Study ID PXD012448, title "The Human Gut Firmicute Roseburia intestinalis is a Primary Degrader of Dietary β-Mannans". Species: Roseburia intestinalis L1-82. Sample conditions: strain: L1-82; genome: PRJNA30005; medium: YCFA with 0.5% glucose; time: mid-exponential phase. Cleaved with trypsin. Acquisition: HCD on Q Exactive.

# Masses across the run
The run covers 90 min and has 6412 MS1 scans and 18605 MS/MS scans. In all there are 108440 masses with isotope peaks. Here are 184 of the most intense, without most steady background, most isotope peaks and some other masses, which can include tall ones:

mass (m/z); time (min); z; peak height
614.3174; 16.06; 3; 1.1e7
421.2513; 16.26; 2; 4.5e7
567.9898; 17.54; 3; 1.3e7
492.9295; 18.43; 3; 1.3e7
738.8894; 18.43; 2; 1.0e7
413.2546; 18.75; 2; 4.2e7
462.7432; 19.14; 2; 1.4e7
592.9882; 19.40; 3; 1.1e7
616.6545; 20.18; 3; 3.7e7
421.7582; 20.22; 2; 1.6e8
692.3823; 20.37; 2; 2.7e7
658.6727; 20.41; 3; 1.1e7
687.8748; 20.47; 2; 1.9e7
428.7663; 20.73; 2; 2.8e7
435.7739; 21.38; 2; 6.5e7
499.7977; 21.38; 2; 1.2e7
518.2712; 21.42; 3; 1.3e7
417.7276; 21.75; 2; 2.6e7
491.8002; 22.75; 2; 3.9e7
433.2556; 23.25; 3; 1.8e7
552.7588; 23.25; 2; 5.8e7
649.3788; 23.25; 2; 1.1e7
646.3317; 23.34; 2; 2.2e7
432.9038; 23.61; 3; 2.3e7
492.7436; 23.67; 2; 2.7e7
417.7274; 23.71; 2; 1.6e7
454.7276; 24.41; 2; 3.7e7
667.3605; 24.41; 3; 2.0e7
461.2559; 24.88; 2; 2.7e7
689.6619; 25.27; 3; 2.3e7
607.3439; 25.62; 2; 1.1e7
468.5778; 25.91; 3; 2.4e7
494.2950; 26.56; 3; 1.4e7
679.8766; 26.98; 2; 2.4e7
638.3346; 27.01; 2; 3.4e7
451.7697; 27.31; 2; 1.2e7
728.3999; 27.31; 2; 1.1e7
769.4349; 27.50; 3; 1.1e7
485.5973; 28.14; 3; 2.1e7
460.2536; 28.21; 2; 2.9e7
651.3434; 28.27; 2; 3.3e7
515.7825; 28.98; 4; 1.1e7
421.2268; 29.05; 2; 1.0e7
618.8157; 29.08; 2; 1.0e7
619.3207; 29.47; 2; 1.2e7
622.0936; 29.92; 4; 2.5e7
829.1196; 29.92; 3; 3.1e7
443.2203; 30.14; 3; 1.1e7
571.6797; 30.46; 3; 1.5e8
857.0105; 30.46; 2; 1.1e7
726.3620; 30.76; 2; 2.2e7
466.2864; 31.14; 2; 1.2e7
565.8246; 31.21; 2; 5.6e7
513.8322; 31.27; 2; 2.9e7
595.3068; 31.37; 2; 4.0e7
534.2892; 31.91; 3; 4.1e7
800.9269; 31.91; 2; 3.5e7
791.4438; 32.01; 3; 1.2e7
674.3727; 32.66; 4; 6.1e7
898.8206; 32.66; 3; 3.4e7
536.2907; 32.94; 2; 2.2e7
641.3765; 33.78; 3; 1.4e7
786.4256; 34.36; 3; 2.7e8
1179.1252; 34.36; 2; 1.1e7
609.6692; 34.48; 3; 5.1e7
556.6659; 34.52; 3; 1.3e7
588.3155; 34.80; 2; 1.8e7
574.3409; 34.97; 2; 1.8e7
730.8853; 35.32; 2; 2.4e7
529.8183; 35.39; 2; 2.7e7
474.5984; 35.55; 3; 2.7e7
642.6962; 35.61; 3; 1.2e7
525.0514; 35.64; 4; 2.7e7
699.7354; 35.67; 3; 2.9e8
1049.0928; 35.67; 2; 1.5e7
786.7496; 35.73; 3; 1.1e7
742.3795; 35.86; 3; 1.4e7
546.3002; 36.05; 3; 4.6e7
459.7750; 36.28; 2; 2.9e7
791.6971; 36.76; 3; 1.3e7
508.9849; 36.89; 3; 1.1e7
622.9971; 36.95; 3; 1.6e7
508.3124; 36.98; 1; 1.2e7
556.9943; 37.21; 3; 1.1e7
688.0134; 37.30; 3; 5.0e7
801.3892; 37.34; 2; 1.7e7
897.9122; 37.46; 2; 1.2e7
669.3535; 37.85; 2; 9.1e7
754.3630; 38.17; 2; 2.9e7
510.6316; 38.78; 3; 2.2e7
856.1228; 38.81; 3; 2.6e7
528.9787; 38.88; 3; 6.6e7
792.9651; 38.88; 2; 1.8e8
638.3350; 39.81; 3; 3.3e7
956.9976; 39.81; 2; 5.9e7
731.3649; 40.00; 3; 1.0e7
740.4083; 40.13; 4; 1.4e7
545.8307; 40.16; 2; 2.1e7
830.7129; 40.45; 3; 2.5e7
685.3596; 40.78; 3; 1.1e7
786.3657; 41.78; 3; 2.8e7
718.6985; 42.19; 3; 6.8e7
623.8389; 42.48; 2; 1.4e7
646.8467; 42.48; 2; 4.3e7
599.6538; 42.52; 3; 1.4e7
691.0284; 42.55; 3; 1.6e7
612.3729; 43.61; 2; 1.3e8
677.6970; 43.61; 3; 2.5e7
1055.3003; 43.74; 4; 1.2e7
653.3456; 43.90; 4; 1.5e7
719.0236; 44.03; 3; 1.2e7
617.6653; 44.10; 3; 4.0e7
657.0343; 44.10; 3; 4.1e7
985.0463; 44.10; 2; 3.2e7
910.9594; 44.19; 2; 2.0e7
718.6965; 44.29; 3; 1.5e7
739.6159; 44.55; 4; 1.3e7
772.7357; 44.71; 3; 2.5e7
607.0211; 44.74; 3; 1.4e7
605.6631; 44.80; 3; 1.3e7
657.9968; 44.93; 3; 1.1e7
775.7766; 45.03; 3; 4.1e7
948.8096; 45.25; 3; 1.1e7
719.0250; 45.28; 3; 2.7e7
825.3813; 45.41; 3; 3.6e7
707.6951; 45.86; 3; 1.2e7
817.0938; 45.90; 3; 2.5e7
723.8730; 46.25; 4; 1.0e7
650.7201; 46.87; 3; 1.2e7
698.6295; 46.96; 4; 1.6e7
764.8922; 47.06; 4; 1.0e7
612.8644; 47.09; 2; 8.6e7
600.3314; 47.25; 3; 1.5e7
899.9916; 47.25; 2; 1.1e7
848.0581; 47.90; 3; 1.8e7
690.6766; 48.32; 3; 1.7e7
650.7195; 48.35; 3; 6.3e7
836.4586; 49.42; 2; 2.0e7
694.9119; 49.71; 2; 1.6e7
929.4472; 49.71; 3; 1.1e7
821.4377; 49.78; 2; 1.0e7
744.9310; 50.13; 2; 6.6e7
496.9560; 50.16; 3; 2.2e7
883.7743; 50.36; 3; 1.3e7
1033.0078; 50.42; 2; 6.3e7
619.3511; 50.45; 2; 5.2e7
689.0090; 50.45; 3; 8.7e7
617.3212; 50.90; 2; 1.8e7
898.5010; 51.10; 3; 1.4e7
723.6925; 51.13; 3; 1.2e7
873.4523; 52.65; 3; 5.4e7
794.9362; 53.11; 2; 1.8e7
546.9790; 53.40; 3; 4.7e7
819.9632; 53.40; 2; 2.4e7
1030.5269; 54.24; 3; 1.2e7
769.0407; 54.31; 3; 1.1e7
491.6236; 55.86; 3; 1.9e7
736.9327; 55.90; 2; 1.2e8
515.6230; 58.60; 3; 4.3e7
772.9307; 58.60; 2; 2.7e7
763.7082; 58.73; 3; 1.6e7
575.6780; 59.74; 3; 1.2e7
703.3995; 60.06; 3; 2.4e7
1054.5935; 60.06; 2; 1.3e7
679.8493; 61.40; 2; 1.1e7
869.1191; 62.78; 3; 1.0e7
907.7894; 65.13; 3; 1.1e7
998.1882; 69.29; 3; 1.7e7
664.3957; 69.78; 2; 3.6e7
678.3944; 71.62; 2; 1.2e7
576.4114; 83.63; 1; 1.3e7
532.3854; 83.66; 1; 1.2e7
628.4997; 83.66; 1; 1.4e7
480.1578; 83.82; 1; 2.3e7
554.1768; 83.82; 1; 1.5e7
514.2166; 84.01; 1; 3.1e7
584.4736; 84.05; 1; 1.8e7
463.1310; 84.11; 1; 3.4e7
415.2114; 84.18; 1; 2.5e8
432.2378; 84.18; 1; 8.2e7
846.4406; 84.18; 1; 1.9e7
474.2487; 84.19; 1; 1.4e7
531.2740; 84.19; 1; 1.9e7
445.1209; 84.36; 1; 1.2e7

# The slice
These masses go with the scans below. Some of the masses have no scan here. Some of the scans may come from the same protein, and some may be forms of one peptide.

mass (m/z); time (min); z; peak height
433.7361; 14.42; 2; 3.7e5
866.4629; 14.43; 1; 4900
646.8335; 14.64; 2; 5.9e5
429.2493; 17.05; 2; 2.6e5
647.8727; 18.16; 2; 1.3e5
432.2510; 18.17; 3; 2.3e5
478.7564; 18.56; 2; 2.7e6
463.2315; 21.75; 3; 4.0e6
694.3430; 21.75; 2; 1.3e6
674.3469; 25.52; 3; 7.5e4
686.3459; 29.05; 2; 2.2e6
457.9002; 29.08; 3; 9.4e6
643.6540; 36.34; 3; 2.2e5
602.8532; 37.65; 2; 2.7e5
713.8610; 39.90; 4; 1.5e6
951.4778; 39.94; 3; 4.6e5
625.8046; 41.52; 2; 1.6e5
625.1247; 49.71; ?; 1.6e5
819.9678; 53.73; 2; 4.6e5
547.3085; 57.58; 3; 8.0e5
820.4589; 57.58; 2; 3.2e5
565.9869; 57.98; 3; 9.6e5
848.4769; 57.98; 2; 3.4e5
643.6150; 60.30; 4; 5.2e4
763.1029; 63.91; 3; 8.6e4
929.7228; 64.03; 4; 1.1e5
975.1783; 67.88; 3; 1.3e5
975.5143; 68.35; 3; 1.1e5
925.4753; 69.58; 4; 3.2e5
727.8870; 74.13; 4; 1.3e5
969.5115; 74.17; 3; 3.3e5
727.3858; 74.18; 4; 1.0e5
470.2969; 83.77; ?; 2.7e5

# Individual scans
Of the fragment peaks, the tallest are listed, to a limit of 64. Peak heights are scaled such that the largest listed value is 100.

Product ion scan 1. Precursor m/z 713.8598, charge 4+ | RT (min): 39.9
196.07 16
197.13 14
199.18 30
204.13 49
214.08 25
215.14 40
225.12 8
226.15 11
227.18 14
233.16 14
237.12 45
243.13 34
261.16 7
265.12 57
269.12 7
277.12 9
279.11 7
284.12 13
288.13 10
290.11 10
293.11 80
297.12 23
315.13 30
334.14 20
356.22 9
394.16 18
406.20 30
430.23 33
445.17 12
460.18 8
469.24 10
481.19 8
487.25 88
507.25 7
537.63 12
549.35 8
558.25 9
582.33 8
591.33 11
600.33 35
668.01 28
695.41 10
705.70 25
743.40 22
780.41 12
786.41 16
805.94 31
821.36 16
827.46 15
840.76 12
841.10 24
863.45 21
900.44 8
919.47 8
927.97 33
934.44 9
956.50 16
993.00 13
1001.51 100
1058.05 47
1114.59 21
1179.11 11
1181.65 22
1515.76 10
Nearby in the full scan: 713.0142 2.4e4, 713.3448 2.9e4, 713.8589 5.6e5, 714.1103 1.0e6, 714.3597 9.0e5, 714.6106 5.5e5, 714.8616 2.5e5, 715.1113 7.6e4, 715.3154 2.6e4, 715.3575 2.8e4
Proposed sequence: GSSTYELIFEDC[+57.0215]RIPKENLLGPEGK
Est. probability: 0.99
Other candidates: none found
Assigned peaks: 199.18: internal-LI-CO; 204.13: y2; 214.08: b3-H2O; 215.14: internal-EL-CO; 225.12: internal-EL-H2O; 226.15: internal-PK; 227.18: internal-LI; 233.16: internal-IF-CO; 237.12: internal-TY-CO; 243.13: internal-EL; 261.16: internal-IF; 265.12: internal-TY; 277.12: internal-FE; 284.12: internal-GPE; 293.11: internal-YE; 315.13: b4-H2O; 356.22: internal-ELI; 394.16: internal-TYE; 406.20: internal-YEL; 430.23: y4; 469.24: y5-H2O; 481.19: internal-STYE; 487.25: y5; 507.25: internal-TYEL; 537.63: y14^3; 582.33: y6-H2O; 591.33: y11^2; 600.33: y6; 668.01: y17^3; 695.41: y7-H2O; 705.70: y18^3; 743.40: y19^3; 786.41: y20^3; 805.94: y14^2; 827.46: y8; 863.45: y15^2; 919.47: y16-NH3^2; 927.97: y16^2; 956.50: y9; 993.00: y17-NH3^2; 1001.51: y17^2; 1058.05: y18^2; 1114.59: y19^2; 1179.11: y20^2; 1181.65: y11

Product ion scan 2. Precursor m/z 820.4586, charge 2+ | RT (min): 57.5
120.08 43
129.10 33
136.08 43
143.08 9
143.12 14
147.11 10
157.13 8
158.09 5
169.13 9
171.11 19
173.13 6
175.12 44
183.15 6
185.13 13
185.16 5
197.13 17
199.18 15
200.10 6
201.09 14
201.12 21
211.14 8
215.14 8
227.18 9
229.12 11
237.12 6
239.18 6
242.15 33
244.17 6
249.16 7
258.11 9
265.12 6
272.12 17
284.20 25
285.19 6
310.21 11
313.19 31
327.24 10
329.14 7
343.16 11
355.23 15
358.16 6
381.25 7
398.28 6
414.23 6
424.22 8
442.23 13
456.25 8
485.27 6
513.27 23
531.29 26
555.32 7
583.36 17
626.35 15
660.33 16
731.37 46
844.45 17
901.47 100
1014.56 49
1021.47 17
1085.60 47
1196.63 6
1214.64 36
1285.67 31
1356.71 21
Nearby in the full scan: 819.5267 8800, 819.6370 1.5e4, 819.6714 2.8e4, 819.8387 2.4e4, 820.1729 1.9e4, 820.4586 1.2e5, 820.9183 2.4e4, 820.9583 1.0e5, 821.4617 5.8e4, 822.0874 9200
Proposed sequence: IGIAAQ[+0.9840]ALGIAEGALDR
Est. probability: 0.99
Other candidates: none found
Assigned peaks: 143.08: internal-AA; 143.12: a2; 157.13: internal-IA-CO; 158.09: y1-NH3; 171.11: b2; 175.12: y1; 185.13: internal-IA; 201.09: internal-AQ[+0.9840]; 201.12: internal-LD-CO; 229.12: internal-LD; 242.15: internal-GIA; 258.11: internal-AEG; 272.12: internal-AAQ[+0.9840]; 284.20: b3; 313.19: internal-GIAA; 327.24: a4; 329.14: internal-AEGA; 343.16: internal-AAQ[+0.9840]A; 355.23: b4; 531.29: y5; 555.32: b6; 626.35: b7; 660.33: y6; 731.37: y7; 844.45: y8; 901.47: y9; 1014.56: y10; 1085.60: y11; 1196.63: y12-H2O; 1214.64: y12; 1285.67: y13; 1356.71: y14

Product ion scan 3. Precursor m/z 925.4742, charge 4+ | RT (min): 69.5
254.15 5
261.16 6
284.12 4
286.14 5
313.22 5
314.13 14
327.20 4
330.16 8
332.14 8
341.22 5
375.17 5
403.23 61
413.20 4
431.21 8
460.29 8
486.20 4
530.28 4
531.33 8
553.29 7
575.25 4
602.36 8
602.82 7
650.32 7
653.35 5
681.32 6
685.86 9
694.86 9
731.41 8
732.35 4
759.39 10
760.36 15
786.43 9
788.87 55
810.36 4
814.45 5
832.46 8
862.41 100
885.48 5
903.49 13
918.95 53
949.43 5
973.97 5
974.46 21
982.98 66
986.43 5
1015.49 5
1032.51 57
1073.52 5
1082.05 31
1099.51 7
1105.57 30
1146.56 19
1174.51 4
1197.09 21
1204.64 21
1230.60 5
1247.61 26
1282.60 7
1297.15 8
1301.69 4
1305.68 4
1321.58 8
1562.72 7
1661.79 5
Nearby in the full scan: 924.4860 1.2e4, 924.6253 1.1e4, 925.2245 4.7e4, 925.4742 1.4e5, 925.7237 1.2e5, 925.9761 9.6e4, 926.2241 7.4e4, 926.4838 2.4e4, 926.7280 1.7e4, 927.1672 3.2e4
Proposed sequence: AKLFAAETAMAVTTEVVQLFGGYGYIREYDVER with an M+1 precursor
Est. probability: 0.99
Other candidates: none found
Assigned peaks: 261.16: internal-LF; 313.22: b3; 314.13: internal-TTE-H2O; 327.20: internal-VVQ; 330.16: internal-TEV; 332.14: internal-TTE; 341.22: internal-VQL; 375.17: internal-TAMA; 403.23: y3; 431.21: internal-VTTE; 460.29: b4; 531.33: b5; 553.29: b11^2; 602.36: b6; 602.82: b12^2; 650.32: y10^2; 653.35: b13^2; 681.32: y5; 694.86: b14-H2O^2; 731.41: b7; 759.39: b15-H2O^2; 760.36: y12^2; 788.87: y13^2; 810.36: y6; 814.45: b8-H2O; 832.46: b8; 862.41: y14^2; 885.48: b9-H2O; 903.49: b9; 918.95: y15^2; 949.43: y7-NH3; 973.97: y16-H2O^2; 974.46: y16-NH3^2; 982.98: y16^2; 1032.51: y17^2; 1082.05: y18^2; 1105.57: b11; 1146.56: y19^2; 1197.09: y20^2; 1204.64: b12; 1247.61: y21^2; 1282.60: y10-NH3; 1297.15: y22^2; 1305.68: b13

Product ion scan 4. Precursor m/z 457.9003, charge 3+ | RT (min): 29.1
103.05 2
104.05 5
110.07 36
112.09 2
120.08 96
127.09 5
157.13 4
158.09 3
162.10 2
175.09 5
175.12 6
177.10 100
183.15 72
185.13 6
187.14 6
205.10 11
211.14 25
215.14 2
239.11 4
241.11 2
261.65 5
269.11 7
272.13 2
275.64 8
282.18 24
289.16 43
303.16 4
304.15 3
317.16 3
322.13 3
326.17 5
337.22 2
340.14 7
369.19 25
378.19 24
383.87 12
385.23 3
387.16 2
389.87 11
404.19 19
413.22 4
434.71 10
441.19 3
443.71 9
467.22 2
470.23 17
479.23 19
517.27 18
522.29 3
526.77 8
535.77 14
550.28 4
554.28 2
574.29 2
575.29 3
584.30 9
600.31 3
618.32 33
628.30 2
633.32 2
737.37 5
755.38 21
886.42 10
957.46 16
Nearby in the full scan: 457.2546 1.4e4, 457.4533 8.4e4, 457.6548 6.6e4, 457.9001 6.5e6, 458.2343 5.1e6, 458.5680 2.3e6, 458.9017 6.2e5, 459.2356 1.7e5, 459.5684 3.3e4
Proposed sequence: GFPIAMHTLDGGR
Est. probability: 0.99
Other candidates: none found
Assigned peaks: 104.05: imm M; 110.07: imm H; 112.09: imm R-NH3; 120.08: imm F; 157.13: internal-IA-CO; 158.09: y1-NH3; 175.12: y1; 177.10: a2; 183.15: internal-PI-CO; 185.13: internal-IA; 187.14: internal-TL-CO; 205.10: b2; 211.14: internal-PI; 215.14: internal-TL; 239.11: internal-HT; 241.11: internal-MH-CO; 269.11: internal-MH; 272.13: y3-NH3; 282.18: internal-PIA; 289.16: y3; 340.14: internal-AMH; 369.19: y7-H2O^2; 378.19: y7^2; 387.16: y4-NH3; 389.87: y11^3; 404.19: y4; 413.22: internal-PIAM; 434.71: y8-H2O^2; 441.19: internal-AMHT; 443.71: y8^2; 467.22: internal-HTLD; 470.23: y9-H2O^2; 479.23: y9^2; 517.27: y5; 526.77: y10-H2O^2; 535.77: y10^2; 550.28: internal-PIAMH; 575.29: y11-H2O^2; 584.30: y11^2; 600.31: y6-H2O; 618.32: y6; 737.37: y7-H2O; 755.38: y7; 886.42: y8; 957.46: y9

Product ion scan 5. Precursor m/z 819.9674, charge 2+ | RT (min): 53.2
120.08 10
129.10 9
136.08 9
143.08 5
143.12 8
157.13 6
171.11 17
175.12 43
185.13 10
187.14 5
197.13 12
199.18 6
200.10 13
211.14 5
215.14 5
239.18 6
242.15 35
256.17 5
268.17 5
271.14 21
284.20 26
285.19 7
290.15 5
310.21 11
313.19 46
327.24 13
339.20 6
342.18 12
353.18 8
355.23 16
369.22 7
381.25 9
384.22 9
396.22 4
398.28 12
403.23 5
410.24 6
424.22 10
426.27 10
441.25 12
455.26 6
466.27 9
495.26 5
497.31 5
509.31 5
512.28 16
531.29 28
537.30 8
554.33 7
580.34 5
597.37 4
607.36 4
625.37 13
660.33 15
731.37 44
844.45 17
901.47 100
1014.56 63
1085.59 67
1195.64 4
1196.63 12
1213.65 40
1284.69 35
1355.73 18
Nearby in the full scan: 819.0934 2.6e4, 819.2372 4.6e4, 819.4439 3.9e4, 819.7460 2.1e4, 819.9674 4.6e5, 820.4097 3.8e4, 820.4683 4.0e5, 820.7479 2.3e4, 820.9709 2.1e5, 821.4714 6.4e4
Compared with scan 2, the neutral mass is about 0.98 Da lighter. Shared peaks include that scan's y1, y5, y6, y7, y8, y9, y10 and y11. Shifted by that mass: scan 2's b6 to 554.33, b7 to 625.37, y12 to 1213.65, y13 to 1284.69, y14 to 1355.73.
Proposed sequence: IGIAAQALGIAEGALDR
Est. probability: 0.99
Other candidates: none found
Assigned peaks: 143.08: internal-AA; 143.12: a2; 157.13: internal-IA-CO; 171.11: b2; 175.12: y1; 185.13: internal-IA; 200.10: internal-AQ; 242.15: internal-GIA; 256.17: internal-IAA; 271.14: internal-AAQ; 284.20: b3; 290.15: y2; 313.19: internal-QAL; 327.24: a4; 342.18: internal-AAQA; 355.23: b4; 384.22: internal-IAAQ; 398.28: a5; 403.23: y3; 426.27: b5; 531.29: y5; 537.30: b6-NH3; 554.33: b6; 597.37: a7; 607.36: b7-H2O; 625.37: b7; 660.33: y6; 731.37: y7; 844.45: y8; 901.47: y9; 1014.56: y10; 1085.59: y11; 1195.64: y12-H2O; 1196.63: y12-NH3; 1213.65: y12; 1284.69: y13; 1355.73: y14

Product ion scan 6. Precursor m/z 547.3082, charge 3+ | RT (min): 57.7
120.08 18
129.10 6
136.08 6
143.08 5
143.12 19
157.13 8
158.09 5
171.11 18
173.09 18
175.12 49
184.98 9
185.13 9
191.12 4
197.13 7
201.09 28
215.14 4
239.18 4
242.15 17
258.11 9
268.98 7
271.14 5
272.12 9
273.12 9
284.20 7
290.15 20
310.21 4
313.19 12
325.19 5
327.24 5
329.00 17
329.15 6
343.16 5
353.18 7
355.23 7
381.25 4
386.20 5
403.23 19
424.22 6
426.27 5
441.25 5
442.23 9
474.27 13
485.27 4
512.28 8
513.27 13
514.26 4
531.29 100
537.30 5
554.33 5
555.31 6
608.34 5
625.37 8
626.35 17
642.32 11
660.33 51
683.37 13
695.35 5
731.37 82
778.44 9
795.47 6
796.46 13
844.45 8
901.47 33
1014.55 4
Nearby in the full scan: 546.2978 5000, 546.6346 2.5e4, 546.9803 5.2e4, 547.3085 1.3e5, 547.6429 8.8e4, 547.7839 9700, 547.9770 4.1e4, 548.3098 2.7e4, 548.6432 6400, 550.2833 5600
The same neutral mass as scan 2, in a different charge state and at about the same time. Shared peaks include scan 2's b7, y1, y5, y6, y7, y8, y9 and y10.
Proposed sequence: IGIAAQ[+0.9840]ALGIAEGALDR
Est. probability: 0.70
Other candidates: IGIAAQALGIAEGALDR with an M+1 precursor 0.25
Deamidation and a 13C precursor both add about 1 Da.
Assigned peaks (first sequence): 143.08: internal-AA; 143.12: a2; 157.13: internal-IA-CO; 158.09: y1-NH3; 171.11: b2; 173.09: internal-AQ[+0.9840]-CO; 175.12: y1; 185.13: internal-IA; 201.09: internal-AQ[+0.9840]; 242.15: internal-GIA; 258.11: internal-AEG; 272.12: internal-AAQ[+0.9840]; 273.12: y2-NH3; 284.20: b3; 290.15: y2; 313.19: internal-GIAA; 327.24: a4; 329.15: internal-AEGA; 343.16: internal-AAQ[+0.9840]A; 355.23: b4; 386.20: y3-NH3; 403.23: y3; 426.27: b5; 442.23: y9-H2O^2; 474.27: y4; 514.26: y5-NH3; 531.29: y5; 537.30: b6-H2O; 555.31: b6; 608.34: b7-H2O; 626.35: b7; 642.32: y6-H2O; 660.33: y6; 731.37: y7; 778.44: b9-H2O; 796.46: b9; 844.45: y8; 901.47: y9; 1014.55: y10

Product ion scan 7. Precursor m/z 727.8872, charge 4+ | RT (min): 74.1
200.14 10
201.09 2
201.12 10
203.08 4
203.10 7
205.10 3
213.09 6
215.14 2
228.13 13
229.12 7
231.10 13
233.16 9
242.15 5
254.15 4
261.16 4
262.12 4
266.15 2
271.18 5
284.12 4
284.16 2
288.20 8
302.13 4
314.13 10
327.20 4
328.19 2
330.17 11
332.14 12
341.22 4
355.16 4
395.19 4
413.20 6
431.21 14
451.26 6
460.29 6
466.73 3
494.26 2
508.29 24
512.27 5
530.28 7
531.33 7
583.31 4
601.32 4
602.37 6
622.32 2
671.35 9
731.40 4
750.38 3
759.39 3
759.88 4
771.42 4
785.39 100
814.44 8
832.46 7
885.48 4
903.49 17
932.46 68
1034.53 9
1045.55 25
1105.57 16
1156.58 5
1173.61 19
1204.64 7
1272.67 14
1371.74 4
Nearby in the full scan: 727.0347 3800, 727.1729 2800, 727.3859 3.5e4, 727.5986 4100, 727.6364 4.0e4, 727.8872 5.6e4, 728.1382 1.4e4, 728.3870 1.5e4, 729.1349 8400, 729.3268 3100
Proposed sequence: AKLFAAETAMAVTTEVVQLFGGYGYIR with an M+2 precursor
Est. probability: 0.99
Other candidates: none found
Assigned peaks: 200.14: b2; 201.09: internal-AE; 201.12: internal-VT; 203.08: internal-AM; 203.10: internal-TT; 205.10: internal-FG; 213.09: internal-ET-H2O; 228.13: internal-VQ; 229.12: internal-EV; 231.10: internal-ET; 233.16: internal-LF-CO; 242.15: internal-QL; 261.16: internal-LF; 262.12: internal-FGG; 271.18: y2-NH3; 284.12: internal-AET-H2O; 288.20: y2; 302.13: internal-AET; 314.13: internal-TTE-H2O; 327.20: internal-VVQ; 328.19: internal-EVV; 330.17: internal-TEV; 332.14: internal-TTE; 341.22: internal-VQL; 431.21: internal-VTTE; 451.26: y3; 460.29: b4; 466.73: y8^2; 508.29: y4; 531.33: b5; 602.37: b6; 671.35: y5; 731.40: b7; 759.39: b15-H2O^2; 759.88: b15-NH3^2; 785.39: y7; 814.44: b8-H2O; 832.46: b8; 885.48: b9-H2O; 903.49: b9; 932.46: y8; 1034.53: b10; 1045.55: y9; 1105.57: b11; 1156.58: y10-NH3; 1173.61: y10; 1204.64: b12; 1272.67: y11; 1371.74: y12

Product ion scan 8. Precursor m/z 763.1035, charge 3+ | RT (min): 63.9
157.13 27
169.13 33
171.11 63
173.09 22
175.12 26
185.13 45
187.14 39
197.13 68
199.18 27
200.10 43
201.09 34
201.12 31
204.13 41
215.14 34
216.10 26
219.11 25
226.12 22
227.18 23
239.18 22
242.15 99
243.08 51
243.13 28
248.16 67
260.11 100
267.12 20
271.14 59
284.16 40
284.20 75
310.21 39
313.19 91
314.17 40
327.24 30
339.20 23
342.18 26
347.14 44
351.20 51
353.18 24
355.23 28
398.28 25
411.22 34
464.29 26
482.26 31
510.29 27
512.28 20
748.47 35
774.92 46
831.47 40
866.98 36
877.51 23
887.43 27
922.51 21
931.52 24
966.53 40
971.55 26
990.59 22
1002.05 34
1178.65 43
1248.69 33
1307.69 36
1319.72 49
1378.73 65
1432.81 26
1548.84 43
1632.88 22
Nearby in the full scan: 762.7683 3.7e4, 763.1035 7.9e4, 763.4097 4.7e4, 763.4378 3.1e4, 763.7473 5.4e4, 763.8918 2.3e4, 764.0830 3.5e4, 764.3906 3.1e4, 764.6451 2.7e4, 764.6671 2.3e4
Proposed sequence: IGIAAQALGIAEGALDRAIAYTK with an M+1 precursor
Est. probability: 0.99
Other candidates: none found
Assigned peaks: 171.11: b2; 242.15: internal-GIA; 248.16: y2; 271.14: internal-AAQ; 284.20: b3; 313.19: internal-QAL; 314.17: internal-IAE; 327.24: a4; 342.18: internal-AAQA; 355.23: b4; 411.22: y3; 482.26: y4; 774.92: y15^2; 831.47: y16^2; 866.98: y17^2; 922.51: y18-NH3^2; 966.53: y19^2; 1002.05: y20^2; 1178.65: y11; 1307.69: y12; 1378.73: y13; 1548.84: y15

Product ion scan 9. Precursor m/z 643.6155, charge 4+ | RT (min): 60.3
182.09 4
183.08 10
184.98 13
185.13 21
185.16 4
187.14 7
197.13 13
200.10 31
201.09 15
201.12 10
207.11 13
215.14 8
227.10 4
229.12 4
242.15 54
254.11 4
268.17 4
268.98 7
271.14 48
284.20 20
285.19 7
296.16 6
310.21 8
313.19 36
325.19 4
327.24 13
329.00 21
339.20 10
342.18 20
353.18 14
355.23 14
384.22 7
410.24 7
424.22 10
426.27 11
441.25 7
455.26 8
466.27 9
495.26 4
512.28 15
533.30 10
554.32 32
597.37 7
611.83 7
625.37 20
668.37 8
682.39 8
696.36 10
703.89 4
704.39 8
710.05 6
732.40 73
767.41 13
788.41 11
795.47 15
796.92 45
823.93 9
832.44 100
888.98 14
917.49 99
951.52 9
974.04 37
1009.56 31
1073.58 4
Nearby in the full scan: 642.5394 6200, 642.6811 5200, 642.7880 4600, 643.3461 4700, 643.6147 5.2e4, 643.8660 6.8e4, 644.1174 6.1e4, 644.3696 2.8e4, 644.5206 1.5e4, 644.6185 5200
Compared with scan 5, this peptide measures about 932.51 Da heavier. Recurring here: that scan's b3, b4, b5 and b7.
Proposed sequence: IGIAAQALGIAEGALDRAIAYTKER
Est. probability: 0.99
Other candidates: none found
Assigned peaks: 183.08: internal-AE-H2O; 185.13: internal-IA; 200.10: internal-AQ; 201.09: internal-AE; 201.12: internal-LD-CO; 229.12: internal-LD; 242.15: internal-GIA; 271.14: internal-AAQ; 284.20: b3; 313.19: internal-QAL; 327.24: a4; 342.18: internal-AAQA; 355.23: b4; 384.22: internal-IAAQ; 426.27: b5; 533.30: y4; 597.37: a7; 611.83: y10^2; 625.37: b7; 668.37: y11^2; 696.36: y5; 703.89: y12^2; 732.40: y13^2; 767.41: y6; 788.41: y14-NH3^2; 795.47: b9; 796.92: y14^2; 823.93: y15-NH3^2; 832.44: y15^2; 888.98: y16^2; 917.49: y17^2; 951.52: y8; 974.04: y18^2; 1009.56: y19^2; 1073.58: y20^2

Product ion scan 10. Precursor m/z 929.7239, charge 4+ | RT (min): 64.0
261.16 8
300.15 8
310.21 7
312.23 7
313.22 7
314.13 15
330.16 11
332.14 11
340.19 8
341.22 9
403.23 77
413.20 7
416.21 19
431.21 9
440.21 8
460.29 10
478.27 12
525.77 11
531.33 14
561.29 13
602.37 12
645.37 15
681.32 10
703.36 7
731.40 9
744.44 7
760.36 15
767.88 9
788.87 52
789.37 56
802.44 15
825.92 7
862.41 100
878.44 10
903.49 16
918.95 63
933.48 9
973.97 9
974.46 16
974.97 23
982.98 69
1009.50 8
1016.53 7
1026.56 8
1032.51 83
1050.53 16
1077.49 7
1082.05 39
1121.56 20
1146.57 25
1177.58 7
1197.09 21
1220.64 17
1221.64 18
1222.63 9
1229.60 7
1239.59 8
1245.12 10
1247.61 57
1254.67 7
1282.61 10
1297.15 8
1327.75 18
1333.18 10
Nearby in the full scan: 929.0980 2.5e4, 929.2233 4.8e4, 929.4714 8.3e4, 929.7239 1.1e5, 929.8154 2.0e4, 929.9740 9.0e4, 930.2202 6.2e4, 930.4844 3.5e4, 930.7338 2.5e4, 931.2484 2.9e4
Proposed sequence: AKLFAAETAM[+15.9949]AVTTEVVQLFGGYGYIREYDVER with an M+2 precursor
Est. probability: 0.99
Other candidates: none found
Assigned peaks: 261.16: internal-LF; 313.22: b3; 314.13: internal-TTE-H2O; 330.16: internal-TEV; 332.14: internal-TTE; 341.22: internal-VQL; 403.23: y3; 431.21: internal-VTTE; 460.29: b4; 525.77: b10^2; 531.33: b5; 561.29: b11^2; 602.37: b6; 681.32: y5; 703.36: b14-NH3^2; 731.40: b7; 760.36: y12^2; 767.88: b15-NH3^2; 788.87: y13^2; 789.37: y13^2 iso1; 825.92: b16^2; 862.41: y14^2; 903.49: b9; 918.95: y15^2; 973.97: y16-H2O^2; 974.46: y16-NH3^2; 974.97: y16-NH3^2 iso1; 982.98: y16^2; 1032.51: y17^2; 1050.53: b10; 1082.05: y18^2; 1121.56: b11; 1146.57: y19^2; 1197.09: y20^2; 1220.64: b12; 1221.64: b12 iso1; 1247.61: y21^2; 1282.61: y10-NH3; 1297.15: y22^2

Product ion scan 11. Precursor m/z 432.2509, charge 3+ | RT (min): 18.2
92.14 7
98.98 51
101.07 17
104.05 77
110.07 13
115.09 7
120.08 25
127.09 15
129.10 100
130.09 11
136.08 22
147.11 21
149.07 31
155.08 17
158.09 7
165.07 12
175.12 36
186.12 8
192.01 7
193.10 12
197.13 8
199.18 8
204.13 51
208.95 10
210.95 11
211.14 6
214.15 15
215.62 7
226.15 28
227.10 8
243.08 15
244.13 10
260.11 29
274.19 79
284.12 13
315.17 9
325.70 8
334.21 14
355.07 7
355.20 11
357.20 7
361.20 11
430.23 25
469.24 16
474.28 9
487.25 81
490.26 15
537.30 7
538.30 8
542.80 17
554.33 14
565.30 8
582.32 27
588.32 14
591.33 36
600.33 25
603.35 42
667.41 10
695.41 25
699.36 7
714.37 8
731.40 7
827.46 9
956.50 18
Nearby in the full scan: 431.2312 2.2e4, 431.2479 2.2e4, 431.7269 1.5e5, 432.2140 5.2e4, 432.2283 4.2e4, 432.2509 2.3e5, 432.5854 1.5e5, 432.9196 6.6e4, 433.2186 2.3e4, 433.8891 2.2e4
Against scan 1, the neutral mass is about 1557.68 Da lighter. Recurring here: scan 1's y2, y4, y5, y6, y8, y9 and y11^2.
Proposed sequence: IPKENLLGPEGK
Est. probability: 0.99
Other candidates: none found
Assigned peaks: 129.10: y1-H2O; 130.09: y1-NH3; 147.11: y1; 186.12: y2-H2O; 204.13: y2; 211.14: b2; 215.62: y4^2; 244.13: y5^2; 284.12: internal-GPE; 315.17: y3-H2O; 355.20: internal-PKE; 430.23: y4; 469.24: y5-H2O; 487.25: y5; 537.30: b10-H2O^2; 542.80: y10^2; 554.33: a5; 565.30: b5-NH3; 582.32: b5; 591.33: y11^2; 600.33: y6; 667.41: a6; 695.41: b6; 827.46: y8; 956.50: y9

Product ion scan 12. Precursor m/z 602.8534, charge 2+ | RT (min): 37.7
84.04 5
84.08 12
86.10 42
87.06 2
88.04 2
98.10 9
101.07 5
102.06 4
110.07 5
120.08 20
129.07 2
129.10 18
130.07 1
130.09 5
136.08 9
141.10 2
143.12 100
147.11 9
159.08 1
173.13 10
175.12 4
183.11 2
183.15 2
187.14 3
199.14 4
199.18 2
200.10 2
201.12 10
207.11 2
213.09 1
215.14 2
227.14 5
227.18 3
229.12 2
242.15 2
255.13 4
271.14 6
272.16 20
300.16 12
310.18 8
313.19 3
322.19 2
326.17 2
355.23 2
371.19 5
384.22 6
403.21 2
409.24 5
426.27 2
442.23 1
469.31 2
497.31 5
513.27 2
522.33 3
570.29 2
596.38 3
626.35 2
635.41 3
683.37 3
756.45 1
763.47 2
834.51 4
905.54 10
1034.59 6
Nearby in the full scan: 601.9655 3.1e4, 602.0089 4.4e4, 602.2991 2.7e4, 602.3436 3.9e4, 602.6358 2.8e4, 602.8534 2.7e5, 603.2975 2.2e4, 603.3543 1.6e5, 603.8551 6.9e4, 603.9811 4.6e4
Proposed sequence: [+57.0215]-IEAAQLLVYK
Est. probability: 0.90
Other candidates: none found
Assigned peaks: 84.04: imm E-H2O; 84.08: imm K-NH3; 86.10: imm L/I; 101.07: imm Q; 102.06: imm E; 129.10: y1-H2O; 130.09: y1-NH3; 136.08: imm Y; 143.12: a1; 147.11: y1; 199.18: internal-LL-CO; 200.10: internal-AQ; 227.18: internal-LL; 242.15: internal-QL; 271.14: internal-AAQ; 272.16: a2; 300.16: b2; 310.18: y2; 313.19: internal-AQL; 355.23: internal-QLL; 371.19: b3; 384.22: internal-AAQL; 409.24: y3; 426.27: internal-AQLL; 442.23: b4; 522.33: y4; 570.29: b5; 635.41: y5; 683.37: b6; 763.47: y6; 834.51: y7; 905.54: y8; 1034.59: y9

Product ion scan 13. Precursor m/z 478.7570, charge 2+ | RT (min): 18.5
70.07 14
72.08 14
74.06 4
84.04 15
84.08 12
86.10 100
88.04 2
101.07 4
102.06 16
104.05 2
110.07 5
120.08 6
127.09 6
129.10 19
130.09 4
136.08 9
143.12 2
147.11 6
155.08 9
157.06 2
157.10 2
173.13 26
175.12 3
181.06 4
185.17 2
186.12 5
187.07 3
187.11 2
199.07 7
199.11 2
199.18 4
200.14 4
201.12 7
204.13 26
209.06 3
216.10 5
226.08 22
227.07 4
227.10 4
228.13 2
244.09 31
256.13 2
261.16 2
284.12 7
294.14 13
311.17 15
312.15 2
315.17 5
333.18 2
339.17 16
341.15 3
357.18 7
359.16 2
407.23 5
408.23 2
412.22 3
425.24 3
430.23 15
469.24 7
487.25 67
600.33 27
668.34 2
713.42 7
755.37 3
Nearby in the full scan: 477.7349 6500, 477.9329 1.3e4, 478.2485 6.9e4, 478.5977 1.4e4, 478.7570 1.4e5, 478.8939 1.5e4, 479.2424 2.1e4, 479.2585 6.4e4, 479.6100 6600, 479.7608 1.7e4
Relative to scan 11, the neutral mass is about 338.23 Da lighter. Shared peaks include that scan's y1, y2, y4, y5 and y6. Moved by the same mass: that scan's b5 to 244.09 (b2 here), b6 to 357.18 (b3 here).
Proposed sequence: ENLLGPEGK
Est. probability: 0.99
Other candidates: none found
Assigned peaks: 70.07: imm P; 84.04: imm E-H2O; 84.08: imm K-NH3; 86.10: imm L/I; 102.06: a1; 127.09: internal-GP-CO; 129.10: y1-H2O; 130.09: y1-NH3; 147.11: y1; 155.08: internal-GP; 186.12: y2-H2O; 187.07: internal-EG; 187.11: y2-NH3; 199.11: internal-PE-CO; 200.14: internal-NL-CO; 204.13: y2; 216.10: a2; 226.08: b2-H2O; 227.07: b2-NH3; 227.10: internal-PE; 228.13: internal-NL; 244.09: b2; 284.12: internal-GPE; 315.17: y3-H2O; 333.18: y3; 339.17: b3-H2O; 341.15: internal-GPEG; 357.18: b3; 412.22: y4-H2O; 430.23: y4; 469.24: y5-H2O; 487.25: y5; 600.33: y6; 713.42: y7

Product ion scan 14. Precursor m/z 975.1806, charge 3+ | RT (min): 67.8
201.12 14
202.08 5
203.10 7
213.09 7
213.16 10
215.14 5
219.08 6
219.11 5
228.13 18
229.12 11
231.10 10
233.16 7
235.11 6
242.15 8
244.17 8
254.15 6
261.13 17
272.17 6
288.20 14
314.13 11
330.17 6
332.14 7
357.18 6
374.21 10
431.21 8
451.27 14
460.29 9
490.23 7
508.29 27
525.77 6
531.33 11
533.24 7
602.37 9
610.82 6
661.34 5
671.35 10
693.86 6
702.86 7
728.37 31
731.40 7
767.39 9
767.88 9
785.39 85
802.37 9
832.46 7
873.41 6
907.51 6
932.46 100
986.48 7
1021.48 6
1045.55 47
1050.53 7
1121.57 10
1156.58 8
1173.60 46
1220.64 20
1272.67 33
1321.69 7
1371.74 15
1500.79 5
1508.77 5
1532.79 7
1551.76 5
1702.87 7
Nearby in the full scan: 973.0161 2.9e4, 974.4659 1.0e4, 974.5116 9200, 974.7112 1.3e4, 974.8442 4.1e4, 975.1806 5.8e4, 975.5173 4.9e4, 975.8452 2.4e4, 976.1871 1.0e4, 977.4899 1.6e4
Proposed sequence: AKLFAAETAM[+15.9949]AVTTEVVQLFGGYGYIR with an M+1 precursor
Est. probability: 0.99
Other candidates: none found
Assigned peaks: 201.12: internal-VT; 203.10: internal-TT; 213.09: internal-ET-H2O; 219.08: internal-AM[+15.9949]; 219.11: internal-FA; 228.13: internal-VQ; 229.12: internal-EV; 231.10: internal-ET; 242.15: internal-QL; 288.20: y2; 314.13: internal-TTE-H2O; 330.17: internal-TEV; 332.14: internal-TTE; 431.21: internal-VTTE; 451.27: y3; 460.29: b4; 508.29: y4; 525.77: b10^2; 531.33: b5; 602.37: b6; 610.82: b12^2; 661.34: b13^2; 671.35: y5; 702.86: b14-H2O^2; 728.37: y6; 731.40: b7; 767.39: b15-H2O^2; 767.88: b15-NH3^2; 785.39: y7; 832.46: b8; 932.46: y8; 1045.55: y9; 1050.53: b10; 1121.57: b11; 1156.58: y10-NH3; 1173.60: y10; 1220.64: b12; 1272.67: y11; 1321.69: b13; 1371.74: y12; 1500.79: y13; 1551.76: b15; 1702.87: y15

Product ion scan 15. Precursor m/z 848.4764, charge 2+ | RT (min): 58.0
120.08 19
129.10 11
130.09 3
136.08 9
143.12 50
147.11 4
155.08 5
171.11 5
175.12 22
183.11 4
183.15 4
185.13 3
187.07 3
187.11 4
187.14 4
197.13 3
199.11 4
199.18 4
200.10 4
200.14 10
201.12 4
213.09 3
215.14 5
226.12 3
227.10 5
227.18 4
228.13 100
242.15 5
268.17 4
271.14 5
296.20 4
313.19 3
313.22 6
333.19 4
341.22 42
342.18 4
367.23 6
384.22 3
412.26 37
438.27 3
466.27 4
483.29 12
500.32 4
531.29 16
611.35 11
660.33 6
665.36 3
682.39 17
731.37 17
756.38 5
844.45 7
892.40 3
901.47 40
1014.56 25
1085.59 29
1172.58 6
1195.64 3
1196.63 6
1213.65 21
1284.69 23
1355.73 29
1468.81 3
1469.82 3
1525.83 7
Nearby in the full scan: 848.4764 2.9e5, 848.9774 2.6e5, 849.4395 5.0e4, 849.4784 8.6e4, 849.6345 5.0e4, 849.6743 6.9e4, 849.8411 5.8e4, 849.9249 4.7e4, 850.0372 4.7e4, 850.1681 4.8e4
Compared with scan 5, the neutral mass is about 57.02 Da heavier. Recurring here: scan 5's y7, y8, y9, y10, y11, y12, y13 and y14. Shifted by that mass: scan 5's b2 to 228.13, b3 to 341.22, b4 to 412.26, b5 to 483.29, b6 to 611.35.
Proposed sequence: [+57.0215]-IGIAAQALGIAEGALDR
Est. probability: 0.90
Other candidates: none found
Assigned peaks: 143.12: a1; 171.11: b1; 175.12: y1; 185.13: internal-IA; 187.07: internal-EG; 200.10: internal-AQ; 200.14: a2; 228.13: b2; 242.15: internal-GIA; 271.14: internal-AAQ; 313.19: internal-QAL; 313.22: a3; 341.22: b3; 342.18: internal-AAQA; 384.22: internal-IAAQ; 412.26: b4; 483.29: b5; 531.29: y5; 611.35: b6; 660.33: y6; 665.36: b7-NH3; 682.39: b7; 731.37: y7; 844.45: y8; 901.47: y9; 1014.56: y10; 1085.59: y11; 1195.64: y12-H2O; 1196.63: y12-NH3; 1213.65: y12; 1284.69: y13; 1355.73: y14; 1468.81: y15; 1469.82: y15 iso1; 1525.83: y16

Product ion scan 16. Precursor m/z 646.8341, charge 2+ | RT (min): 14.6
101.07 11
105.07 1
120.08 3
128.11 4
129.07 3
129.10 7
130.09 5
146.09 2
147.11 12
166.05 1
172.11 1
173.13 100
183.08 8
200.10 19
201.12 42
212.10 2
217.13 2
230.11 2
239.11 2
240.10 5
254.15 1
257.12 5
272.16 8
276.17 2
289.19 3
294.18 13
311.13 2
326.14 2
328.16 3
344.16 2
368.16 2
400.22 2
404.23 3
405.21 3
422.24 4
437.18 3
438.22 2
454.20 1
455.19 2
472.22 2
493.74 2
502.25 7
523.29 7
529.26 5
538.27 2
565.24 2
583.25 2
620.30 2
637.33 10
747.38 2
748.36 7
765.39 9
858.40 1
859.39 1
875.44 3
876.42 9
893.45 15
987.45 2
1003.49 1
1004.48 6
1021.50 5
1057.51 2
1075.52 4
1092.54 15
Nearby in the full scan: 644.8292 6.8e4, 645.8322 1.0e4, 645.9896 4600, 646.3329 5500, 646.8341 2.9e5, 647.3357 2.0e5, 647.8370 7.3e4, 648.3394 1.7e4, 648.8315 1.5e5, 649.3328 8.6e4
Proposed sequence: SIAQQQNTQFK
Est. probability: 0.99
Other candidates: none found
Assigned peaks: 101.07: imm Q; 120.08: imm F; 129.10: y1-H2O; 130.09: y1-NH3; 147.11: y1; 172.11: internal-AQ-CO; 173.13: a2; 200.10: internal-AQ; 201.12: b2; 212.10: internal-TQ-H2O; 230.11: internal-TQ; 254.15: b3-H2O; 257.12: internal-QQ; 272.16: b3; 276.17: y2-H2O; 294.18: y2; 326.14: internal-QNT-H2O; 328.16: internal-AQQ; 344.16: internal-QNT; 400.22: b4; 404.23: y3-H2O; 405.21: y3-NH3; 422.24: y3; 438.22: y7-H2O^2; 472.22: internal-QQNT; 502.25: y8-H2O^2; 523.29: y4; 538.27: y9-NH3^2; 620.30: y5-NH3; 637.33: y5; 747.38: y6-H2O; 748.36: y6-NH3; 765.39: y6; 875.44: y7-H2O; 876.42: y7-NH3; 893.45: y7; 1003.49: y8-H2O; 1004.48: y8-NH3; 1021.50: y8; 1075.52: y9-NH3; 1092.54: y9

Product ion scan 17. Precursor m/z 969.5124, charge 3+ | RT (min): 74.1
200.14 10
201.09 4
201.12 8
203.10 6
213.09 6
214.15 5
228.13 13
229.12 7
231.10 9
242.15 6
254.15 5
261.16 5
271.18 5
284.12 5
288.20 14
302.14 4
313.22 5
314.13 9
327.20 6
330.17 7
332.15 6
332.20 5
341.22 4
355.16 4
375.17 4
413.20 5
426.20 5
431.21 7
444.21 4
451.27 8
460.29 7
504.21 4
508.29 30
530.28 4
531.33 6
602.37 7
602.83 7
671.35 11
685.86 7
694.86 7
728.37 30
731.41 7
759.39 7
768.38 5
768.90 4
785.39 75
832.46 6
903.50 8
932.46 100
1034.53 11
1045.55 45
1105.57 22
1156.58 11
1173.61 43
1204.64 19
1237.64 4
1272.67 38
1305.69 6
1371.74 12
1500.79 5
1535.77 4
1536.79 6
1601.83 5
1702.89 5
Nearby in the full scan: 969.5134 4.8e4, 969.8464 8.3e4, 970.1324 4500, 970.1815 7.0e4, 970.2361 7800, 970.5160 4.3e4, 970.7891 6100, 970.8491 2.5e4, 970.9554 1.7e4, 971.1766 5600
Proposed sequence: AKLFAAETAMAVTTEVVQLFGGYGYIR
Est. probability: 0.99
Other candidates: none found
Assigned peaks: 200.14: b2; 201.09: internal-AE; 201.12: internal-VT; 203.10: internal-TT; 213.09: internal-ET-H2O; 214.15: internal-QL-CO; 228.13: internal-VQ; 229.12: internal-EV; 231.10: internal-ET; 242.15: internal-QL; 261.16: internal-LF; 271.18: y2-NH3; 284.12: internal-AET-H2O; 288.20: y2; 302.14: internal-AET; 313.22: b3; 314.13: internal-TTE-H2O; 327.20: internal-VVQ; 330.17: internal-TEV; 332.15: internal-TTE; 332.20: internal-LFA; 341.22: internal-VQL; 375.17: internal-TAMA; 431.21: internal-VTTE; 451.27: y3; 460.29: b4; 508.29: y4; 531.33: b5; 602.37: b6; 602.83: b12^2; 671.35: y5; 694.86: b14-H2O^2; 728.37: y6; 731.41: b7; 759.39: b15-H2O^2; 785.39: y7; 832.46: b8; 903.50: b9; 932.46: y8; 1034.53: b10; 1045.55: y9; 1105.57: b11; 1156.58: y10-NH3; 1173.61: y10; 1204.64: b12; 1272.67: y11; 1305.69: b13; 1371.74: y12; 1500.79: y13; 1535.77: b15; 1536.79: b15 iso1; 1601.83: y14; 1702.89: y15

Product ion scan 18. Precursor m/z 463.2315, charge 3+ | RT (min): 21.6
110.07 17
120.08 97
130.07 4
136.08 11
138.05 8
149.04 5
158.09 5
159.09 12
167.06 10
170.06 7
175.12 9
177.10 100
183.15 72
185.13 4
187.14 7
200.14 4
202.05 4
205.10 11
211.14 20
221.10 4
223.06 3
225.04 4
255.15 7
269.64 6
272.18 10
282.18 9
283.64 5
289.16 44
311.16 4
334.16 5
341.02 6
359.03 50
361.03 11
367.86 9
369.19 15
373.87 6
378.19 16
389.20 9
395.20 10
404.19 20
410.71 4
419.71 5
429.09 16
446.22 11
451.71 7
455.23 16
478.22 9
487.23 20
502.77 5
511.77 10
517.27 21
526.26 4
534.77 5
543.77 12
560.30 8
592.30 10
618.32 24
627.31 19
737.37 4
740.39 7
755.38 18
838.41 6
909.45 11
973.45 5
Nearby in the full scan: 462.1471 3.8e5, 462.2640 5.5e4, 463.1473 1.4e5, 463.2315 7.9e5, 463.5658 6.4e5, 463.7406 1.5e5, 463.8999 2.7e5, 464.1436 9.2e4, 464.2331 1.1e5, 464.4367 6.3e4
Against scan 4, the neutral mass is about 15.99 Da heavier. Recurring here: scan 4's b2, y1, y3, y4, y5, y6, y7 and y7^2. Shifted by that mass, divided by the ion's charge: that scan's y8^2 to 451.71, y9 to 973.45, y9^2 to 487.23, y10^2 to 543.77, y11^2 to 592.30.
Proposed sequence: GFPIAM[+15.9949]HTLDGGR
Est. probability: 0.99
Other candidates: none found
Assigned peaks: 110.07: imm H; 120.08: imm F; 158.09: y1-NH3; 175.12: y1; 177.10: a2; 183.15: internal-PI-CO; 185.13: internal-IA; 205.10: b2; 211.14: internal-PI; 282.18: internal-PIA; 289.16: y3; 369.19: y7-H2O^2; 378.19: y7^2; 395.20: y11^3; 404.19: y4; 419.71: y8-CH4SO^2; 451.71: y8^2; 455.23: y9-CH4SO^2; 478.22: y9-H2O^2; 487.23: y9^2; 511.77: y10-CH4SO^2; 517.27: y5; 534.77: y10-H2O^2; 543.77: y10^2; 560.30: y11-CH4SO^2; 592.30: y11^2; 618.32: y6; 737.37: y7-H2O; 755.38: y7; 838.41: y8-CH4SO; 909.45: y9-CH4SO; 973.45: y9

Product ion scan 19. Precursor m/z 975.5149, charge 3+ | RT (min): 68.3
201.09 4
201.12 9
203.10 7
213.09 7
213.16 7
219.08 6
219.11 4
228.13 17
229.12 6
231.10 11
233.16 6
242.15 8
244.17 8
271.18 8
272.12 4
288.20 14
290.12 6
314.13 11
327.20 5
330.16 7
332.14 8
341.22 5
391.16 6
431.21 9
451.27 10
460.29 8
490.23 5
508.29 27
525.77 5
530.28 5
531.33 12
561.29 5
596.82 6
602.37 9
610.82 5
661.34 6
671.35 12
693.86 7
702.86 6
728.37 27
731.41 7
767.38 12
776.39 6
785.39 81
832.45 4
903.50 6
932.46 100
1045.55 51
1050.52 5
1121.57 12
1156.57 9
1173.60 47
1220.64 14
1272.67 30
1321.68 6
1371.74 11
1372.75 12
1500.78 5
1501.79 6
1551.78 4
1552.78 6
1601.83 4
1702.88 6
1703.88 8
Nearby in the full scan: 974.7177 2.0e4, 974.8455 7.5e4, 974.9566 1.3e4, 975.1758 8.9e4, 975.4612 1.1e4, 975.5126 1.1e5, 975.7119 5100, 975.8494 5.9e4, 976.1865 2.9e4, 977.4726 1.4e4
Proposed sequence: AKLFAAETAM[+15.9949]AVTTEVVQLFGGYGYIR with an M+2 precursor
Est. probability: 0.99
Other candidates: none found
Assigned peaks: 201.09: internal-AE; 201.12: internal-VT; 203.10: internal-TT; 213.09: internal-ET-H2O; 219.08: internal-AM[+15.9949]; 219.11: internal-FA; 228.13: internal-VQ; 229.12: internal-EV; 231.10: internal-ET; 242.15: internal-QL; 271.18: y2-NH3; 272.12: internal-AAE; 288.20: y2; 290.12: internal-AM[+15.9949]A; 314.13: internal-TTE-H2O; 327.20: internal-VVQ; 330.16: internal-TEV; 332.14: internal-TTE; 341.22: internal-VQL; 391.16: internal-TAM[+15.9949]A; 431.21: internal-VTTE; 451.27: y3; 460.29: b4; 508.29: y4; 525.77: b10^2; 531.33: b5; 561.29: b11^2; 602.37: b6; 610.82: b12^2; 661.34: b13^2; 671.35: y5; 702.86: b14-H2O^2; 728.37: y6; 731.41: b7; 767.38: b15-H2O^2; 776.39: b15^2; 785.39: y7; 832.45: b8; 903.50: b9; 932.46: y8; 1045.55: y9; 1050.52: b10; 1121.57: b11; 1156.57: y10-NH3; 1173.60: y10; 1220.64: b12; 1272.67: y11; 1321.68: b13; 1371.74: y12; 1372.75: y12 iso1; 1500.78: y13; 1501.79: y13 iso1; 1551.78: b15; 1552.78: b15 iso1; 1601.83: y14; 1702.88: y15; 1703.88: y15 iso1

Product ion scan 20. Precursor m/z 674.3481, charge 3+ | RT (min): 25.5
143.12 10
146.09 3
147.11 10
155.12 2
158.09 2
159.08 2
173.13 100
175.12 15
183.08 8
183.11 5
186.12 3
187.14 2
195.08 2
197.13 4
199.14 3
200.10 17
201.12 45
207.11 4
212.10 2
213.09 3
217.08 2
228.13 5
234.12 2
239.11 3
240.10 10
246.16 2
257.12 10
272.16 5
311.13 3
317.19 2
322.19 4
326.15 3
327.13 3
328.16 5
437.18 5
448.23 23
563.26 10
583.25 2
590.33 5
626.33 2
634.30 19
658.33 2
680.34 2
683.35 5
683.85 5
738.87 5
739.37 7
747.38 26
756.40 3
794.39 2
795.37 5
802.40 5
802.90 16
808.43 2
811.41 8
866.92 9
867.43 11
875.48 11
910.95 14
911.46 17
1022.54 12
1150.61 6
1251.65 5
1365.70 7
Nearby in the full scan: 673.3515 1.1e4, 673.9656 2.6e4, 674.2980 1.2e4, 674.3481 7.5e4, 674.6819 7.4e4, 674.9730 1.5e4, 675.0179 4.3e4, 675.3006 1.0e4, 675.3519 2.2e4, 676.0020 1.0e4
Compared with scan 16, the neutral mass is about 728.37 Da heavier. Recurring here: that scan's b2 and b3. Shifted by that mass: scan 16's y1 to 875.48 (y8 here), y2 to 1022.54 (y9 here), y3 to 1150.61 (y10 here), y4 to 1251.65 (y11 here), y5 to 1365.70 (y12 here).
Proposed sequence: SIAQQQNTQFKLADMAAR
Est. probability: 0.99
Other candidates: none found
Assigned peaks: 158.09: y1-NH3; 173.13: a2; 175.12: y1; 183.11: b2-H2O; 200.10: internal-AQ; 201.12: b2; 246.16: y2; 257.12: internal-QQ; 272.16: b3; 317.19: y3; 328.16: internal-AQQ; 448.23: y4; 563.26: y5; 626.33: y11^2; 634.30: y6; 683.35: y12^2; 683.85: y12^2 iso1; 738.87: y13-NH3^2; 739.37: y13-NH3^2 iso1; 747.38: y7; 802.40: y14-H2O^2; 802.90: y14-NH3^2; 811.41: y14^2; 866.92: y15-NH3^2; 867.43: y15-NH3^2 iso1; 875.48: y8; 910.95: y16^2; 911.46: y16^2 iso1; 1022.54: y9; 1150.61: y10; 1251.65: y11; 1365.70: y12

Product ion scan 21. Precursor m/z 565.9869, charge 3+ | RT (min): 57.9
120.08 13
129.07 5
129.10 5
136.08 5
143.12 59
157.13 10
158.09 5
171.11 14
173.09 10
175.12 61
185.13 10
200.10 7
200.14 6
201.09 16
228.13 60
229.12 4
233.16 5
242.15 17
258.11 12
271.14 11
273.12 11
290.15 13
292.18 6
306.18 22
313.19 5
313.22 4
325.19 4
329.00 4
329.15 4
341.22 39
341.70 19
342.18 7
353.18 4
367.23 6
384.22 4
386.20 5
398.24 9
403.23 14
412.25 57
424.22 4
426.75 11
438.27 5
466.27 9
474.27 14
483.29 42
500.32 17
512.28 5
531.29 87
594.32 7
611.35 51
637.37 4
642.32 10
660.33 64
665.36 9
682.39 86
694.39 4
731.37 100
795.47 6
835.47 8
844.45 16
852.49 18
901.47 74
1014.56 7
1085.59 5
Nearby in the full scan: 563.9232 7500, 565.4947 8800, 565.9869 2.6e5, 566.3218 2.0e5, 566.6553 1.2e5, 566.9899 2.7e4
Same neutral mass as scan 15, in a different charge state and at about the same time. Shared peaks include scan 15's y1, y5, y6, y7, y8, y9, y10 and y11.
Proposed sequence: [+57.0215]-IGIAAQALGIAEGALDR
Est. probability: 0.80
Other candidates: none found
Assigned peaks: 129.07: internal-GA; 143.12: a1; 157.13: internal-IA-CO; 158.09: y1-NH3; 171.11: b1; 173.09: internal-AE-CO; 175.12: y1; 185.13: internal-IA; 200.10: internal-AQ; 200.14: a2; 201.09: internal-AE; 228.13: b2; 229.12: internal-LD; 242.15: internal-GIA; 258.11: internal-AEG; 271.14: internal-AAQ; 273.12: y2-NH3; 290.15: y2; 313.19: internal-QAL; 313.22: a3; 329.15: internal-AEGA; 341.22: b3; 342.18: internal-AAQA; 384.22: internal-IAAQ; 386.20: y3-NH3; 403.23: y3; 412.25: b4; 474.27: y4; 483.29: b5; 531.29: y5; 594.32: b6-NH3; 611.35: b6; 642.32: y6-H2O; 660.33: y6; 665.36: b7-NH3; 682.39: b7; 731.37: y7; 795.47: b8; 835.47: b9-NH3; 844.45: y8; 852.49: b9; 901.47: y9; 1014.56: y10; 1085.59: y11

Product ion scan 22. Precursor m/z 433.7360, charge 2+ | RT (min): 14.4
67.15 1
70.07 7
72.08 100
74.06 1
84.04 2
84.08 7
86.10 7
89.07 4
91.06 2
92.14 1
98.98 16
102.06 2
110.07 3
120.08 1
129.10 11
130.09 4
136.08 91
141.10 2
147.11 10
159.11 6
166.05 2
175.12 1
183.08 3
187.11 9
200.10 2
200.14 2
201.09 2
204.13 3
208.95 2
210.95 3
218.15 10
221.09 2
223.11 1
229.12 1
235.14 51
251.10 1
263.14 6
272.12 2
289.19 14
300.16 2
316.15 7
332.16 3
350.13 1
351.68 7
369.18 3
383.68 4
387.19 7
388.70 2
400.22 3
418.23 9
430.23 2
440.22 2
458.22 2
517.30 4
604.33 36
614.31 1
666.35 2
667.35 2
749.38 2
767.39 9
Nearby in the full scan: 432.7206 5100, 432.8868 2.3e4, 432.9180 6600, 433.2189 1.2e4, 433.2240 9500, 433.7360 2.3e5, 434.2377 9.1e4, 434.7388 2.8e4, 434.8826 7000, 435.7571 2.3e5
Proposed sequence: VYSVEAAK
Est. probability: 0.99
Other candidates: none found
Assigned peaks: 72.08: imm V; 84.04: imm E-H2O; 84.08: imm K-NH3; 102.06: imm E; 129.10: y1-H2O; 130.09: y1-NH3; 136.08: imm Y; 147.11: y1; 159.11: internal-SV-CO; 183.08: internal-EA-H2O; 187.11: internal-SV; 200.14: y2-H2O; 201.09: internal-EA; 218.15: y2; 223.11: internal-YS-CO; 229.12: internal-VE; 235.14: a2; 251.10: internal-YS; 263.14: b2; 272.12: internal-EAA; 289.19: y3; 300.16: internal-VEA; 316.15: internal-SVE; 332.16: b3-H2O; 387.19: internal-SVEA; 400.22: y4-H2O; 418.23: y4; 517.30: y5; 604.33: y6; 749.38: y7-H2O; 767.39: y7

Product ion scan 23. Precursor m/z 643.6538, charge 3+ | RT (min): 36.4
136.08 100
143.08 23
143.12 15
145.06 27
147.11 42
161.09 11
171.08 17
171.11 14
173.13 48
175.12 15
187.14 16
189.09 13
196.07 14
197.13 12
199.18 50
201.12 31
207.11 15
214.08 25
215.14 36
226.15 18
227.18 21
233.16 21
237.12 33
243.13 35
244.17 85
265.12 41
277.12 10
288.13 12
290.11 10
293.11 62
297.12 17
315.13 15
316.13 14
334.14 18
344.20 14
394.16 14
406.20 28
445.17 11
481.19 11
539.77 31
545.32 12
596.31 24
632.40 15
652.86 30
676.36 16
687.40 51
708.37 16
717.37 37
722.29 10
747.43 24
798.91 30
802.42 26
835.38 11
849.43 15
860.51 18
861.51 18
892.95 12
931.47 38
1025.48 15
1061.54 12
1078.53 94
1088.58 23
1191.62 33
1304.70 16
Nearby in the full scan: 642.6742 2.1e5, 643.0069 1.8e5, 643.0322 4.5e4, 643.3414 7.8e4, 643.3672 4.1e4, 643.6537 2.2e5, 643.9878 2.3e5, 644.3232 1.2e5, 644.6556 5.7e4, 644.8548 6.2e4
Compared with scan 1, this peptide measures about 923.47 Da lighter. Moved by the same mass, divided by the ion's charge: that scan's y14^2 to 344.20 (y5^2 here), y17^2 to 539.77 (y8^2 here), y18^2 to 596.31 (y9^2 here), y19^2 to 652.86 (y10^2 here), y20^2 to 717.37 (y11^2 here).
Proposed sequence: GSSTYELIFEDC[+57.0215]R[+14.0157]IPK
Est. probability: 0.90
Other candidates: none found
Assigned peaks: 136.08: imm Y; 145.06: b2; 147.11: y1; 161.09: internal-ST-CO; 171.08: internal-ST-H2O; 189.09: internal-ST; 199.18: internal-LI-CO; 214.08: b3-H2O; 215.14: internal-EL-CO; 226.15: y2-H2O; 227.18: internal-LI; 237.12: internal-TY-CO; 243.13: internal-EL; 244.17: y2; 265.12: internal-TY; 277.12: internal-FE; 293.11: internal-YE; 315.13: b4-H2O; 344.20: y5^2; 394.16: internal-TYE; 406.20: internal-YEL; 481.19: internal-STYE; 539.77: y8^2; 596.31: y9^2; 652.86: y10^2; 687.40: y5; 708.37: y11-H2O^2; 717.37: y11^2; 798.91: y12^2; 802.42: y6; 849.43: y13^2; 892.95: y14^2; 931.47: y7; 1078.53: y8; 1191.62: y9; 1304.70: y10

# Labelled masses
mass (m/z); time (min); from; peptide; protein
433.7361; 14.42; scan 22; VYSVEAAK; bcd
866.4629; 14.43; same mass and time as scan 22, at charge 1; VYSVEAAK; bcd
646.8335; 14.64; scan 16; SIAQQQNTQFK; bcd
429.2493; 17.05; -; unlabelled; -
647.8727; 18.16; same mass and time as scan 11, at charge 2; IPKENLLGPEGK; bcd
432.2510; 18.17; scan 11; IPKENLLGPEGK; bcd
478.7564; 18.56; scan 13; ENLLGPEGK; bcd
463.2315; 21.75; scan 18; GFPIAM[+15.9949]HTLDGGR; bcd
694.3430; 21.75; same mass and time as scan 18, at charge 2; GFPIAM[+15.9949]HTLDGGR; bcd
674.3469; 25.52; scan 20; SIAQQQNTQFKLADMAAR; bcd
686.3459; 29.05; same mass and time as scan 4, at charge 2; GFPIAMHTLDGGR; bcd
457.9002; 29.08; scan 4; GFPIAMHTLDGGR; bcd
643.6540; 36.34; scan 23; GSSTYELIFEDC[+57.0215]R[+14.0157]IPK; bcd
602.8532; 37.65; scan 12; [+57.0215]-IEAAQLLVYK; bcd
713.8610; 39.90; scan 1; GSSTYELIFEDC[+57.0215]RIPKENLLGPEGK; bcd
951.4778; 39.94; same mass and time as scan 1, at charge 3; GSSTYELIFEDC[+57.0215]RIPKENLLGPEGK; bcd
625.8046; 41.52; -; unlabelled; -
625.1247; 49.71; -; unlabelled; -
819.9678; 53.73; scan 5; IGIAAQALGIAEGALDR; bcd
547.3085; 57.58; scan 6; IGIAAQ[+0.9840]ALGIAEGALDR (uncertain); bcd
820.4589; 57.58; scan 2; IGIAAQ[+0.9840]ALGIAEGALDR; bcd
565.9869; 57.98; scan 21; [+57.0215]-IGIAAQALGIAEGALDR (uncertain); bcd, if the peptide is right
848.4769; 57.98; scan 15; [+57.0215]-IGIAAQALGIAEGALDR; bcd
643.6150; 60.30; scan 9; IGIAAQALGIAEGALDRAIAYTKER; bcd
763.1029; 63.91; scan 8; IGIAAQALGIAEGALDRAIAYTK with an M+1 precursor; bcd
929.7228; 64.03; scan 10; AKLFAAETAM[+15.9949]AVTTEVVQLFGGYGYIREYDVER with an M+2 precursor; bcd
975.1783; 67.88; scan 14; AKLFAAETAM[+15.9949]AVTTEVVQLFGGYGYIR with an M+1 precursor; bcd
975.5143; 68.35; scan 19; AKLFAAETAM[+15.9949]AVTTEVVQLFGGYGYIR with an M+2 precursor; bcd
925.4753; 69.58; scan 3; AKLFAAETAMAVTTEVVQLFGGYGYIREYDVER with an M+1 precursor; bcd
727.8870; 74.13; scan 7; AKLFAAETAMAVTTEVVQLFGGYGYIR with an M+2 precursor; bcd
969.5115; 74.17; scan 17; AKLFAAETAMAVTTEVVQLFGGYGYIR; bcd
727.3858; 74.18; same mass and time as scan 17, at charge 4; AKLFAAETAMAVTTEVVQLFGGYGYIR; bcd
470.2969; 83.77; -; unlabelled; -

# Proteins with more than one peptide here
- Scans 1, 2, 3, 4, 5, 6, 7, 8, 9, 10, 11, 12, 13, 14, 15, 16, 17, 18, 19, 20, 22 and 23: 14 peptides of Acyl-CoA dehydrogenase, C-terminal domain protein (bcd, C7G575). These scans cover residues 211-273, 279-306 and 316-356 of its 384 residues. Scan 21 may belong here too.